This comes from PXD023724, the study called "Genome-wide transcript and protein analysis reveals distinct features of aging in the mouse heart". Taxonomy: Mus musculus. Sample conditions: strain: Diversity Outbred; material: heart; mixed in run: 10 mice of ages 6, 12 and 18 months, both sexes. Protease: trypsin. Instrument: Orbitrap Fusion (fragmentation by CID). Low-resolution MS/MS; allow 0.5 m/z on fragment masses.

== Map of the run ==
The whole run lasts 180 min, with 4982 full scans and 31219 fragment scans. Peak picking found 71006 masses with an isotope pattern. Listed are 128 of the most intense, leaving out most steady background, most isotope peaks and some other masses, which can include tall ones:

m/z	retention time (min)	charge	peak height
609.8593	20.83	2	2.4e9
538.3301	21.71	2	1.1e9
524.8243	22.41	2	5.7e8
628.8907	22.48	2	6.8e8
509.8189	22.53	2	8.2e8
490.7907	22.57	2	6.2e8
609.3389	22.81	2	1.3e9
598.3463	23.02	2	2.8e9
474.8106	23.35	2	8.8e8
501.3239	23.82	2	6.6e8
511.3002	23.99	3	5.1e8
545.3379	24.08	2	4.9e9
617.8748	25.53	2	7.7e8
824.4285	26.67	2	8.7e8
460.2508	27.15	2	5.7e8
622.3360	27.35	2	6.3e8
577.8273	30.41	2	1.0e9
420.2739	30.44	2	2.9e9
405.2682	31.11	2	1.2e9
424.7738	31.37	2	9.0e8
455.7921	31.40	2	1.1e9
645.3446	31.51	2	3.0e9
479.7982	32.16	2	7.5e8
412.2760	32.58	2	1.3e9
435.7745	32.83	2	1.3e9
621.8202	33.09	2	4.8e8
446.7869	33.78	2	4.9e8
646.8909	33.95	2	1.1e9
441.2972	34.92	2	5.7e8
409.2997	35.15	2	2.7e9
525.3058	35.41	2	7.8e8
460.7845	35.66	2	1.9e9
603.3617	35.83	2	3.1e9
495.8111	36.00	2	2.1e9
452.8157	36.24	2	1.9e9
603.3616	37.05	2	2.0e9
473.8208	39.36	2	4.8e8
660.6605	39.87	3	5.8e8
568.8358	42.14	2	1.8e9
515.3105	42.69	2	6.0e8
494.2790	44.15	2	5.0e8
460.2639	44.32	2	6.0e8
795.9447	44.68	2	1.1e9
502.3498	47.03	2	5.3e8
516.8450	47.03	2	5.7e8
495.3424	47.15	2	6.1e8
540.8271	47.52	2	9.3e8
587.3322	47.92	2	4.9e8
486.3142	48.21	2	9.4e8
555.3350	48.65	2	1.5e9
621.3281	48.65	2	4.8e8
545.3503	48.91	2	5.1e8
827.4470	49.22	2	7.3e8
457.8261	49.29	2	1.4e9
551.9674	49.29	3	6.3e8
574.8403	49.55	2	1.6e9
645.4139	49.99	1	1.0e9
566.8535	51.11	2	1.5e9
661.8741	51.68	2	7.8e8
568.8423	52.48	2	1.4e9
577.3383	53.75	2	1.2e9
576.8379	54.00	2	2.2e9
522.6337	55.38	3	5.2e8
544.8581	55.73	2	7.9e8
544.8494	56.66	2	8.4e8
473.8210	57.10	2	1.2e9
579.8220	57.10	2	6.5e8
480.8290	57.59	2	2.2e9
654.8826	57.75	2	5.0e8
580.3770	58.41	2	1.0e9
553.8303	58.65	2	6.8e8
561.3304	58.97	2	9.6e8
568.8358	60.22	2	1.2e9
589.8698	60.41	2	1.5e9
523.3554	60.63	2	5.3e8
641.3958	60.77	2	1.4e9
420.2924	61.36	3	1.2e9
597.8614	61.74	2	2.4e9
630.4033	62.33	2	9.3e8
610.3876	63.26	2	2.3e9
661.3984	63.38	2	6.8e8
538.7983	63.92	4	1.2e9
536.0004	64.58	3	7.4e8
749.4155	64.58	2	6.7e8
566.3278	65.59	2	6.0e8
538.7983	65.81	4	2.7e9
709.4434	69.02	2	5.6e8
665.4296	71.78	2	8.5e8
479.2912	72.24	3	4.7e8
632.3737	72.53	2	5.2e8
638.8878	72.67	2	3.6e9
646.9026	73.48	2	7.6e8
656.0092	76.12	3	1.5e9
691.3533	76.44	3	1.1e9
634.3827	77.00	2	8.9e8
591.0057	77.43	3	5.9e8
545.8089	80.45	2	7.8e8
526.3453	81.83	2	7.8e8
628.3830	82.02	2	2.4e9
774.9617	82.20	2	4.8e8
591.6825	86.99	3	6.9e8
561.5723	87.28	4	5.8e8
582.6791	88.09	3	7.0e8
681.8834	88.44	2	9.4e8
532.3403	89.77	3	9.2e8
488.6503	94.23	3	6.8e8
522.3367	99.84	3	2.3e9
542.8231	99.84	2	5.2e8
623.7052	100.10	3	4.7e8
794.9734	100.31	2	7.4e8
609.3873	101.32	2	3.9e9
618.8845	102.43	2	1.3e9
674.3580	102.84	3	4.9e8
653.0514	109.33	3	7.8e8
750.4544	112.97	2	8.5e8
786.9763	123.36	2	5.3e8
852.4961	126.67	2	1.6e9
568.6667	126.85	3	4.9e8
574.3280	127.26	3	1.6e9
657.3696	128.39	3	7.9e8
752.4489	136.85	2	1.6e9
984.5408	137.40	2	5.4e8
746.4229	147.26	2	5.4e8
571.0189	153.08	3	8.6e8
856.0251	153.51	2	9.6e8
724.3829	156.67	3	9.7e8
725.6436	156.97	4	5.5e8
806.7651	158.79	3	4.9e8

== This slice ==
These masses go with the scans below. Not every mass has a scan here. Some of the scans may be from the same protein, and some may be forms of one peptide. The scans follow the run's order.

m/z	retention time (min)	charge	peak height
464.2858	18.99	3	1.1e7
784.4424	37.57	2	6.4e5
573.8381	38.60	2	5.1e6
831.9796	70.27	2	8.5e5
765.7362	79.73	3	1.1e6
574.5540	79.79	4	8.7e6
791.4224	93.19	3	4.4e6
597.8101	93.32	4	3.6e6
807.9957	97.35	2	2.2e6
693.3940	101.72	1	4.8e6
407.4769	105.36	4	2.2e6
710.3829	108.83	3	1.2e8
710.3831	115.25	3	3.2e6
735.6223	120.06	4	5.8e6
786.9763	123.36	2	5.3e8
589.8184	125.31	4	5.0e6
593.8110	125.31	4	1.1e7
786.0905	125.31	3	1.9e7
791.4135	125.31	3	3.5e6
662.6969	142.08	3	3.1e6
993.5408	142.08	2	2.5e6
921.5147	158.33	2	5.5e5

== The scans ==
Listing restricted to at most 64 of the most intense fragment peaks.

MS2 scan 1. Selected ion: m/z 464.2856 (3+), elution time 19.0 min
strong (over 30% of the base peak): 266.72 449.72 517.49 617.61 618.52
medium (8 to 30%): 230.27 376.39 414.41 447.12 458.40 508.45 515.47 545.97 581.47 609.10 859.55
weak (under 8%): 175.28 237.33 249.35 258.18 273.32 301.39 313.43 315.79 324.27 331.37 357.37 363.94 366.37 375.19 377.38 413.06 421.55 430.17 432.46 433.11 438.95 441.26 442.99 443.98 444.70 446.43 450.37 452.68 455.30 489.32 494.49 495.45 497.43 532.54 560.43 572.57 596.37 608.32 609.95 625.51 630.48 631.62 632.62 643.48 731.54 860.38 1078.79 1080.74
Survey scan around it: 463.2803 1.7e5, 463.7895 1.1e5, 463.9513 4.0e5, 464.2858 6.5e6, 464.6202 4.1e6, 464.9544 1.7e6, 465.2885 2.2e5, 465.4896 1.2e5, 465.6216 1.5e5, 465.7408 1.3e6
Assignment: [TMT6plex]-ALTQTDRK[TMT6plex]
Certainty: 0.99
Not ruled out: nothing close
From: Mitochondrial calcium uniporter regulator 1 (Mcur1, Q9CXD6)
Assignments:
y2(2+) 266.72
prec-H2O(3+) 458.40
b6 859.55
y1 376.39
b3 515.47
b2 414.41
y7(2+) 545.97
b7(2+) 508.45
b4 643.48
y3-NH3 630.48
b1 301.39
y4-NH3 731.54
b3-H2O 497.43
b4-H2O(2+) 313.43
y2 532.54
y5(2+) 438.95
b6+i 860.38
y3-NH3+i 631.62
y1+i 377.38

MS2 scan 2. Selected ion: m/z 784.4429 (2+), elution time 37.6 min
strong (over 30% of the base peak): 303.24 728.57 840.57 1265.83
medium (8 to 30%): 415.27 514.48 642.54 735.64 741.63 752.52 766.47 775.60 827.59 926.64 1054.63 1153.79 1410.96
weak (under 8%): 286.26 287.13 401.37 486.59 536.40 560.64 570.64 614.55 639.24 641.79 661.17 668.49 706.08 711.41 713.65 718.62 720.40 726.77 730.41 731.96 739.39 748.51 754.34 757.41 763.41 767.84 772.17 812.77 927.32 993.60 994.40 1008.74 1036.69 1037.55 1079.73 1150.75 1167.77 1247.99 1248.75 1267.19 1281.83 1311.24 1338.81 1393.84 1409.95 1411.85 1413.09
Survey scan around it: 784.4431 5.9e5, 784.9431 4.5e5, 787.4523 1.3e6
Assignment: [TMT6plex]-GQVQVVPAAADQR
Certainty: 0.99
Not ruled out: nothing close
From: Tenascin XB (Tnxb, A0A5F8MPH8)
Assignments:
b11 1265.83
b6 840.57
y2 303.24
y7 728.57
b5 741.63
y9 926.64
b4 642.54
b3 514.48
y10 1054.63
y8 827.59
prec-H2O(2+) 775.60
y11 1153.79
b2 415.27
a3 486.59
b12 1393.84
y2-NH3 286.26
b10 1150.75
a4 614.55
y7-NH3 711.41
b8 1008.74
b9 1079.73
y10-H2O 1036.69
b11-NH3 1248.75
y3-NH3 401.37
a5 713.65
y12 1281.83

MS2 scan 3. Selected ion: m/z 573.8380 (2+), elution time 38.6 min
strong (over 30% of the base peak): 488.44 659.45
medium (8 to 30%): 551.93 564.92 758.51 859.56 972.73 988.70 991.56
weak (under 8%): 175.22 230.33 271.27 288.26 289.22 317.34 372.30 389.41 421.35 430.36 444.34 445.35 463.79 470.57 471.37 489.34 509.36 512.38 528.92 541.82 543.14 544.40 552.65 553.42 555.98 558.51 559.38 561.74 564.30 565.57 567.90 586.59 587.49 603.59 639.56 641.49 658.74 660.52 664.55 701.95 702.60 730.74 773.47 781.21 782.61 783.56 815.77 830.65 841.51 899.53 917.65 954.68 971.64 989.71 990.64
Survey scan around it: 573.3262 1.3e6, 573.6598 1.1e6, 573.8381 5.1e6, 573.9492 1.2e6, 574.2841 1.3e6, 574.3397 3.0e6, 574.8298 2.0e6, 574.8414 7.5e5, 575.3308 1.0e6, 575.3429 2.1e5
Assignment: [TMT6plex]-SQVDVTLR
Certainty: 0.99
Not ruled out: nothing close
From: H-2 class I histocompatibility antigen, K-D alpha chain (H2-K1, P01902)
Assignments:
b4 659.45
y4 488.44
b6 859.56
prec-H2O(2+) 564.92
b5 758.51
b7 972.73
b6-H2O 841.51
y7 830.65
b7-H2O 954.68
b3 544.40
y1 175.22
b2 445.35
b1 317.34
y3 389.41
b4+i 660.52
y2-NH3 271.27
y6 702.60
b4-H2O 641.49
y4+i 489.34
y2 288.26

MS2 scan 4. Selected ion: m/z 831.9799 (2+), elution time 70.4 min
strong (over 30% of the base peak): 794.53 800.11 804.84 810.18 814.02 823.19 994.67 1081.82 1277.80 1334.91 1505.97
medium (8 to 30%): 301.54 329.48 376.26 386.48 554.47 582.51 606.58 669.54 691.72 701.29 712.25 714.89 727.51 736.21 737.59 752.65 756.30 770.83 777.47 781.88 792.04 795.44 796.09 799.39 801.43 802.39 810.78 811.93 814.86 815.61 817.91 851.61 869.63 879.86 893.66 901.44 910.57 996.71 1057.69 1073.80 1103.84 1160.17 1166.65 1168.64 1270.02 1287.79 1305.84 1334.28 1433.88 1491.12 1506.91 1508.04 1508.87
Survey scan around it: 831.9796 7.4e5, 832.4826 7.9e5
Assignment: [TMT6plex]-VGPVSTVGMTEK[TMT6plex]
Certainty: 0.99
Not ruled out: nothing close
From: Tenascin XB (Tnxb, A0A5F8MPH8)
Assignments:
y11 1334.91
prec-H2O(2+) 823.19
y5 794.53
y8 1081.82
y10 1277.80
y7 994.67
b11 1287.79
b1 329.48
b5 669.54
y1 376.26
y4 737.59
b6-H2O 752.65
b9 1057.69
b2 386.48
y6 893.66
y3 606.58
a4 554.47
y5+i 795.44
b4 582.51
b7-H2O 851.61
b7 869.63

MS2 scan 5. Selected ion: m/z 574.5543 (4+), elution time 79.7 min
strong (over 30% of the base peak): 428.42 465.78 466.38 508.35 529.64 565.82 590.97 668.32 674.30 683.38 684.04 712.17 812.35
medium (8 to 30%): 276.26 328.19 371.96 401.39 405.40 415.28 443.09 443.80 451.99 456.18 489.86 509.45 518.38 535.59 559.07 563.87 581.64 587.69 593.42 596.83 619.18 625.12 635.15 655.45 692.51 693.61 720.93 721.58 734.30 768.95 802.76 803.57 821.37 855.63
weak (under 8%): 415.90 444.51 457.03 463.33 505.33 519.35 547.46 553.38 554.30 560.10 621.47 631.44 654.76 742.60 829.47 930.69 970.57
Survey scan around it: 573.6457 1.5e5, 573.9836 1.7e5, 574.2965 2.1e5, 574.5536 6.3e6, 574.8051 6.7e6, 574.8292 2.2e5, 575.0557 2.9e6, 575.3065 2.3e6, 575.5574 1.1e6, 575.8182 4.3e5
Assignment: [TMT6plex]-YDIAHTPGVAADLSHIETR
Certainty: 0.99
Not ruled out: nothing close
From: Malate dehydrogenase, mitochondrial (Mdh2, P08249)
Assignments:
y13(2+) 683.38
b6(2+) 465.78
b12-H2O(2+) 712.17
y7(2+) 428.42
b17(3+) or b4-H2O 674.30
b2 508.35
b5(2+) 415.28
y2 276.26
y14(2+) 734.30
y13(3+) 456.18
y12(2+) or y18(3+) 635.15
b12(2+) 720.93
b4 692.51
y4 518.38
y15(2+) 802.76
y6(2+) or y10(3+) 371.96
a3 or b15(3+) 593.42
y15(3+) 535.59
y5 655.45
y14(3+) 489.86
y7 855.63
b2+i 509.45
b4+i 693.61
y3 405.40
b14(2+) 821.37
y6 742.60
b5 829.47
b6 930.69
y4+i 519.35
b3 621.47
y8 970.57

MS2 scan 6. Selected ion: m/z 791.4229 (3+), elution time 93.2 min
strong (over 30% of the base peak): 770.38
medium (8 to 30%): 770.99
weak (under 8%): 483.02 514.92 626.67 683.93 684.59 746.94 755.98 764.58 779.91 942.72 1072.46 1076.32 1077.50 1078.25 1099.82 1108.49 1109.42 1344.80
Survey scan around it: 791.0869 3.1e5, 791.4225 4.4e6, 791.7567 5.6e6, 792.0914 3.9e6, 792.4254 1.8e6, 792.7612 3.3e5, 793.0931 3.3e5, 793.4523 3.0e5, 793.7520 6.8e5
Assignment: no peptide assigned

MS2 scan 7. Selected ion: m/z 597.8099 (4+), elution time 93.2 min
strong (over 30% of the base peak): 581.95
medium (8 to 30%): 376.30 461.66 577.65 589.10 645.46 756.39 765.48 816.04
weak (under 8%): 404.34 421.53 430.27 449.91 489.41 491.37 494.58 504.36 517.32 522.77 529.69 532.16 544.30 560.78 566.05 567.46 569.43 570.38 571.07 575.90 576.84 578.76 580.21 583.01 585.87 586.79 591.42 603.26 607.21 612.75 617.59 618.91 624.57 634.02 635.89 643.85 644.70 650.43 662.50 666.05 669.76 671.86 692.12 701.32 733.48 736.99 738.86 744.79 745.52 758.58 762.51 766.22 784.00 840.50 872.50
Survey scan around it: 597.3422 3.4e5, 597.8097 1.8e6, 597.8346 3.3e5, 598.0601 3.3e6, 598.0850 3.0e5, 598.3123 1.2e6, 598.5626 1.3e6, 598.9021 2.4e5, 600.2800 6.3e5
Assignment: no confident match

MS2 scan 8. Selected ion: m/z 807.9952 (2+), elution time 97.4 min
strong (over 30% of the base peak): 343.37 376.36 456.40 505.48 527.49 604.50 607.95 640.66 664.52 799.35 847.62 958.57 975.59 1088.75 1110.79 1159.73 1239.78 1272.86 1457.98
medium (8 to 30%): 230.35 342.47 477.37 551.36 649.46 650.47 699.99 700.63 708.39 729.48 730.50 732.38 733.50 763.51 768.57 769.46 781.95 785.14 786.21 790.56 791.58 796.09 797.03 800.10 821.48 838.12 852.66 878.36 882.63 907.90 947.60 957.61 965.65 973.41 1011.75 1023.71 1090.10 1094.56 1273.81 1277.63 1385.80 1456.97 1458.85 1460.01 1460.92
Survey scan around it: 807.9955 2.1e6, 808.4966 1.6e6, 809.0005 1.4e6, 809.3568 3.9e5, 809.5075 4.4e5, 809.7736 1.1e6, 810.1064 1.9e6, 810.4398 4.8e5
Assignment: [TMT6plex]-ILAIQNEVEK[TMT6plex]
Certainty: 0.99
Not ruled out: nothing close
From: Alpha-actinin-2 (Actn2, Q9JI91)
Assignments:
prec-H2O(2+) 799.35
y7 1088.75
b3 527.49
y9 1272.86
b2 456.40
b4 640.66
y8 1159.73
y6 975.59
y5 847.62
b1 343.37
y2 505.48
b9 1239.78
b8 1110.79
y1 376.36
y6-NH3 958.57
y3 604.50
b7 1011.75
b5 768.57
b6 882.63
y6-H2O 957.61
y4 733.50
b5+i 769.46
y9+i 1273.81

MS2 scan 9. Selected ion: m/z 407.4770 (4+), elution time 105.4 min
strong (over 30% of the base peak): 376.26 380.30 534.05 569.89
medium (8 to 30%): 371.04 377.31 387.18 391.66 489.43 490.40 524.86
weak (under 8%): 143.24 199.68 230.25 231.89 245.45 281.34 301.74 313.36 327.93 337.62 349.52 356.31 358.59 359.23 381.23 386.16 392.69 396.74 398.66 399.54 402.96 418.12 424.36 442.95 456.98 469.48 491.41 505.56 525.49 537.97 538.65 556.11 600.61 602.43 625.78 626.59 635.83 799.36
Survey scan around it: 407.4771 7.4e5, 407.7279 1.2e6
Assignment: [TMT6plex]-M[Oxidation]IAEAIPELK[TMT6plex] plus a calcium ion in place of two protons (+37.947 Da), site not determined
Certainty: 0.90
Not ruled out: nothing close
From: Malate dehydrogenase, mitochondrial (Mdh2, P08249)
Assignments:
y7(2+) 534.05
y1 376.26
b5-H2O(2+) or b5-NH3(2+) 391.66
b2 490.40
y7-H2O(2+) 524.86
y2 489.43
b6(2+) 456.98
y1-NH3 359.23
b2+i 491.41
b7(2+) 505.56

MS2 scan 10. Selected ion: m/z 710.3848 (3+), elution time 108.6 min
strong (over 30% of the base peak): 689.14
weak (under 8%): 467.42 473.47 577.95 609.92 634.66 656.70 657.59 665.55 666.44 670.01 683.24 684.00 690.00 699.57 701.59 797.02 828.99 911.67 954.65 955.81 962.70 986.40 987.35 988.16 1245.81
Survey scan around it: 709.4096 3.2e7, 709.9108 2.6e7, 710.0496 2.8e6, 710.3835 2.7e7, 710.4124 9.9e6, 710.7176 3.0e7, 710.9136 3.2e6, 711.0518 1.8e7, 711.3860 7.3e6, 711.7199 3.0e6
Assignment: [TMT6plex]-GM[Oxidation]NTLVGYDLVPEPK[TMT6plex] with a sodium ion in place of a proton (+21.982 Da); the site is not settled
Certainty: 0.40
Not ruled out: something unlisted, probability 0.60
From: Cytochrome c oxidase subunit 5A, mitochondrial (Cox5a, P12787), if the peptide is right
Assignments:
b9(2+) 609.92
y2 473.47
y4 699.57
b13(2+) 828.99
b10(2+) 666.44

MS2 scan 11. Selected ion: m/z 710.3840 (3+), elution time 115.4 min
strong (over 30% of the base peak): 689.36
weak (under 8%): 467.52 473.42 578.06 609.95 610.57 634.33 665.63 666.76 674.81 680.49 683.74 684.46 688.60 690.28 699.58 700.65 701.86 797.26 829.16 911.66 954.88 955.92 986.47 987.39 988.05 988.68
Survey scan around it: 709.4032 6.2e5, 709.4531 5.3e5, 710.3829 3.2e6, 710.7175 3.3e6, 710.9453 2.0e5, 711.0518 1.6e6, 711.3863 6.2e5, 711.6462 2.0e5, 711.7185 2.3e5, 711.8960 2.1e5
Assignment: [TMT6plex]-GM[Oxidation]NTLVGYDLVPEPK[TMT6plex] + a sodium ion in place of a proton (+21.982 Da) (site open)
Certainty: 0.40
Not ruled out: something unlisted, probability 0.60
From: Cytochrome c oxidase subunit 5A, mitochondrial (Cox5a, P12787), if the peptide is right
Assignments:
b9(2+) 609.95
y2 473.42
y4 699.58
b13(2+) 829.16
y4+i 700.65

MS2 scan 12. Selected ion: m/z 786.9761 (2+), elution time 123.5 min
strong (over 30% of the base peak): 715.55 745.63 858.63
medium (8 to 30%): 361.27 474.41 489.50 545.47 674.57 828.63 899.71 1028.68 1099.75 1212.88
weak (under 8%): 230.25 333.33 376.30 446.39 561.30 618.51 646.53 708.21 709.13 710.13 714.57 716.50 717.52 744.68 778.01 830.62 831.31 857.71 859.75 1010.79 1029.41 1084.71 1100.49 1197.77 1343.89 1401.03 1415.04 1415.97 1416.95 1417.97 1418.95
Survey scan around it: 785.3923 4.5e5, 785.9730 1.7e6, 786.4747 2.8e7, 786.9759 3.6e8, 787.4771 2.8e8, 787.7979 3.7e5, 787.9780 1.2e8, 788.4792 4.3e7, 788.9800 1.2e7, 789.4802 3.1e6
Assignment: [TMT6plex]-MIAEAIPELK[TMT6plex]
Certainty: 0.99
Not ruled out: nothing close
From: Malate dehydrogenase, mitochondrial (Mdh2, P08249)
Assignments:
y4 715.55
b6 858.63
b5 745.63
b4 674.57
y8 1099.75
y6 899.71
y5 828.63
y2 489.50
b2 474.41
y9 1212.88
y7 1028.68
b3 545.47
b1 361.27
b8 1084.71
y1 376.30
a6 830.62
y4+i 716.50
y7-H2O 1010.79
prec-H2O(2+) 778.01
a2 446.39
b6+i 859.75
a1 333.33
b9 1197.77
a4 646.53
y3 618.51

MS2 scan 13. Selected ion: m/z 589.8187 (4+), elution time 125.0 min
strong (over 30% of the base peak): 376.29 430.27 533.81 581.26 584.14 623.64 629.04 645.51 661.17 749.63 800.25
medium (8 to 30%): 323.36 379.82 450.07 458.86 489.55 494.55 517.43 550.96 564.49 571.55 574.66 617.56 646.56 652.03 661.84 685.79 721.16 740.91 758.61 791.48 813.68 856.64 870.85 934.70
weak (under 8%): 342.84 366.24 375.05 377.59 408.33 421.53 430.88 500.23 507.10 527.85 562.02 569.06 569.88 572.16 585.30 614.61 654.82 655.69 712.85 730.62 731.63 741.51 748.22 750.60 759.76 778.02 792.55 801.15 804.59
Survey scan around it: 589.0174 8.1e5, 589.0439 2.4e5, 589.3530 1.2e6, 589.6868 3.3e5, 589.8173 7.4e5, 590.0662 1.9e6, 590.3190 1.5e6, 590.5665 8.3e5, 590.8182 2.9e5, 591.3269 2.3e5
Assignment: [TMT6plex]-SSIQITGALEDQMNQLK[TMT6plex] + a sodium ion in place of a proton (+21.982 Da) (site open)
Certainty: 0.90
Not ruled out: nothing close
From: Alpha-actinin-2 (Actn2, Q9JI91)
Assignments:
y11(2+) 749.63
y8(2+) 629.04
y1 376.29
y12(2+) 800.25
b4 645.51
y9(2+) 685.79
y10(2+) 721.16
y2 489.55
b8(2+) 494.55
b5 758.61
b3 517.43
b13(2+) 813.68
b9(2+) 550.96
b15(2+) 934.70
y3 617.56
b4+i 646.56
y13(2+) 856.64
b14(2+) 870.85
y7(2+) 564.49
b5+i 759.76
y4 731.63
a5 730.62
b5-NH3 741.51

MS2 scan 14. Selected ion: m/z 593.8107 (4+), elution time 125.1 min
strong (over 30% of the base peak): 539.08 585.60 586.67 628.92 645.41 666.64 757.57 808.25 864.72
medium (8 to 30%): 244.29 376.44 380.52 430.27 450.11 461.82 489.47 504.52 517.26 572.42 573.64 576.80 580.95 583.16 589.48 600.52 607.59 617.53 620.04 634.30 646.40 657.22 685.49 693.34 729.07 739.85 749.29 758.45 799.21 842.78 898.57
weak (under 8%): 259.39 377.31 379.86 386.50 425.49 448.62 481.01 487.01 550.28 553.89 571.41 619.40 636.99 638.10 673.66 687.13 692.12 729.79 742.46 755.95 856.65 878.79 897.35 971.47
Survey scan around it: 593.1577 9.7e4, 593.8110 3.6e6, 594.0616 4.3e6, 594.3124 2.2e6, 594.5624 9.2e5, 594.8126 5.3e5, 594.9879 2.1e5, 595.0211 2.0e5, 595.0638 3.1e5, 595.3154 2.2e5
Against scan 13, this peptide measures about 15.97 Da heavier. Recurring here: scan 13's b3, b4, y2 and y3. Moved by the same mass, divided by the ion's charge: that scan's y8(2+) to 636.99, y9(2+) to 693.34, y10(2+) to 729.07, y11(2+) to 757.57, y12(2+) to 808.25.
Assignment: [TMT6plex]-SSIQITGALEDQMNQLK[TMT6plex] with a calcium ion in place of two protons (+37.947 Da) (unlocalised)
Certainty: 0.90
Not ruled out: nothing close
From: Alpha-actinin-2 (Actn2, Q9JI91)
Assignments:
y12(2+) 808.25
y11(2+) 757.57
b4 645.41
y13(2+) 864.72
y1 or a2 376.44
b3 517.26
b4+i 646.40
y9(2+) 693.34
b10(2+) 634.30
y10(2+) 729.07
y2 489.47
y3 617.53
b7-H2O 898.57
prec-H2O(4+) 589.48
b12(2+) 755.95
y8(2+) 636.99
b11(2+) 692.12

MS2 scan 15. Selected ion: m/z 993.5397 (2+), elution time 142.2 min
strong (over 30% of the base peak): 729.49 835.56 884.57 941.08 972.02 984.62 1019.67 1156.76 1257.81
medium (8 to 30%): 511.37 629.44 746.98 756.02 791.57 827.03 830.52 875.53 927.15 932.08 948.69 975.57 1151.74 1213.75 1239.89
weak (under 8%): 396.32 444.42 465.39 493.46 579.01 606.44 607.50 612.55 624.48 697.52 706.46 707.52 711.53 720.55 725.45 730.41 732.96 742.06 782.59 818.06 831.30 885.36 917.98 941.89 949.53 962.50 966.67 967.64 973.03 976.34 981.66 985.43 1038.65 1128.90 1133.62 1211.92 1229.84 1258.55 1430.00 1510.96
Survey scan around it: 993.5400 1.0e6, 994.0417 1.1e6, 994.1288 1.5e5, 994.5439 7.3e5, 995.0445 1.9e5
Assignment: [TMT6plex]-LTLYDIAHTPGVAADLS
Certainty: 0.99
Not ruled out: nothing close
From: Malate dehydrogenase, mitochondrial (Mdh2, P08249)
Assignments:
b15(2+) 884.57
b16(2+) 941.08
b9 1257.81
y8 729.49
b8 1156.76
b5 835.56
prec-H2O(2+) 984.62
b7 1019.67
b14(2+) 827.03
b13(2+) 791.57
b12(2+) 756.02
b15-H2O(2+) 875.53
b6 948.69
b9(2+) 629.44
b9-H2O 1239.89
y9 830.52
b16-H2O(2+) 932.08
y12 1151.74
b12-H2O(2+) 746.98
y11 1038.65
y10 967.64
b4 720.55
y12-H2O 1133.62
y8-H2O 711.53
b12 1510.96
a9 1229.84
b2 444.42
y8+i 730.41

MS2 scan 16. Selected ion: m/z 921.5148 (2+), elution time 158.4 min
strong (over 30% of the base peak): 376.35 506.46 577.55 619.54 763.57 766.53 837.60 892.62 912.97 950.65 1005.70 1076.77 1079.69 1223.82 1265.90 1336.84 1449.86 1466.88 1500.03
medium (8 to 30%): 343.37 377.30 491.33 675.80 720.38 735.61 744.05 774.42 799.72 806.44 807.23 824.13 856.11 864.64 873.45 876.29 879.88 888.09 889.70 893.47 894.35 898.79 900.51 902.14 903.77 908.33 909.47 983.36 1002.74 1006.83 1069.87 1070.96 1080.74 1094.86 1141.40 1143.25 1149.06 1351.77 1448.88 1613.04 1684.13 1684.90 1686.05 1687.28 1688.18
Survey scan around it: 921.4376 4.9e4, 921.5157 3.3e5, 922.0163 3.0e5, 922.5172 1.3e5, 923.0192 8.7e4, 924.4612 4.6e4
Assignment: [TMT6plex]-LYAWELAFQDK[TMT6plex]
Certainty: 0.99
Not ruled out: nothing close
From: Multidrug resistance-associated protein 1 (Abcc1, O35379)
Assignments:
y1 376.35
b10 1466.88
b7 1076.77
y4 766.53
b6 1005.70
b5 892.62
y5 837.60
y9 1336.84
y6 950.65
y8 1265.90
y7 1079.69
b8 1223.82
b3 577.55
b2 506.46
b4 763.57
prec-H2O(2+) 912.97
y3 619.54
b10-NH3 1449.86
y10 1500.03
b1 343.37
y2 491.33
b9 1351.77
a4 735.61
b10-H2O 1448.88
b5+i 893.47
y7+i 1080.74
y1+i 377.30
a5 864.64
b6+i 1006.83

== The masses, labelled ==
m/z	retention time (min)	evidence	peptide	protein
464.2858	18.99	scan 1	[TMT6plex]-ALTQTDRK[TMT6plex]	Mcur1
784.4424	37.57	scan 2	[TMT6plex]-GQVQVVPAAADQR	Tnxb
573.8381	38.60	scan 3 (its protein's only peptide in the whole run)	[TMT6plex]-SQVDVTLR	H2-K1 (rests on one peptide)
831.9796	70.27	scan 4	[TMT6plex]-VGPVSTVGMTEK[TMT6plex]	Tnxb
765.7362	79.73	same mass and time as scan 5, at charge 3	[TMT6plex]-YDIAHTPGVAADLSHIETR	Mdh2
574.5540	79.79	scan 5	[TMT6plex]-YDIAHTPGVAADLSHIETR	Mdh2
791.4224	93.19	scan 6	unknown	-
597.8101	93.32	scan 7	unknown	-
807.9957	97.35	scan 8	[TMT6plex]-ILAIQNEVEK[TMT6plex]	Actn2
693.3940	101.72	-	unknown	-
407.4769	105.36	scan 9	[TMT6plex]-M[Oxidation]IAEAIPELK[TMT6plex] with a calcium ion in place of two protons (+37.947 Da) (unlocalised)	Mdh2
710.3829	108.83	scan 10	[TMT6plex]-GM[Oxidation]NTLVGYDLVPEPK[TMT6plex] plus a sodium ion in place of a proton (+21.982 Da), site not determined (only a guess)	Cox5a, if the peptide is right
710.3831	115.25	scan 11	[TMT6plex]-GM[Oxidation]NTLVGYDLVPEPK[TMT6plex] + a sodium ion in place of a proton (+21.982 Da) (site open) (only a guess)	Cox5a, if the peptide is right
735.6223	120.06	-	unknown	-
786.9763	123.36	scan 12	[TMT6plex]-MIAEAIPELK[TMT6plex]	Mdh2
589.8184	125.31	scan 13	[TMT6plex]-SSIQITGALEDQMNQLK[TMT6plex] with a sodium ion in place of a proton (+21.982 Da) (unlocalised)	Actn2
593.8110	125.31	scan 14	[TMT6plex]-SSIQITGALEDQMNQLK[TMT6plex] + a calcium ion in place of two protons (+37.947 Da) (site open)	Actn2
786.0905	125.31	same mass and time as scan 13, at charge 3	[TMT6plex]-SSIQITGALEDQMNQLK[TMT6plex] and a sodium ion in place of a proton (+21.982 Da), position not fixed by the fragments	Actn2
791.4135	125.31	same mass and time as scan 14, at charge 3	[TMT6plex]-SSIQITGALEDQMNQLK[TMT6plex] + a calcium ion in place of two protons (+37.947 Da) (site open)	Actn2
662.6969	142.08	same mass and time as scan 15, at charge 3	[TMT6plex]-LTLYDIAHTPGVAADLS	Mdh2
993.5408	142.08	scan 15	[TMT6plex]-LTLYDIAHTPGVAADLS	Mdh2
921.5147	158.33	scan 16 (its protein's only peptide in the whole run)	[TMT6plex]-LYAWELAFQDK[TMT6plex]	Abcc1 (rests on one peptide)

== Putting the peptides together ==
- Scans 2 and 4: 2 peptides of Tenascin XB (Tnxb, A0A5F8MPH8). These scans cover residues 3144-3155 and 3510-3522 of its 4356 residues.
- Scans 5, 9, 12 and 15: 3 peptides of Malate dehydrogenase, mitochondrial (Mdh2, P08249). These scans cover residues 53-74 and 315-324 of its 338 residues.
- Scans 8, 13 and 14: 2 peptides of Alpha-actinin-2 (Actn2, Q9JI91). These scans cover residues 575-584 and 663-679 of its 894 residues.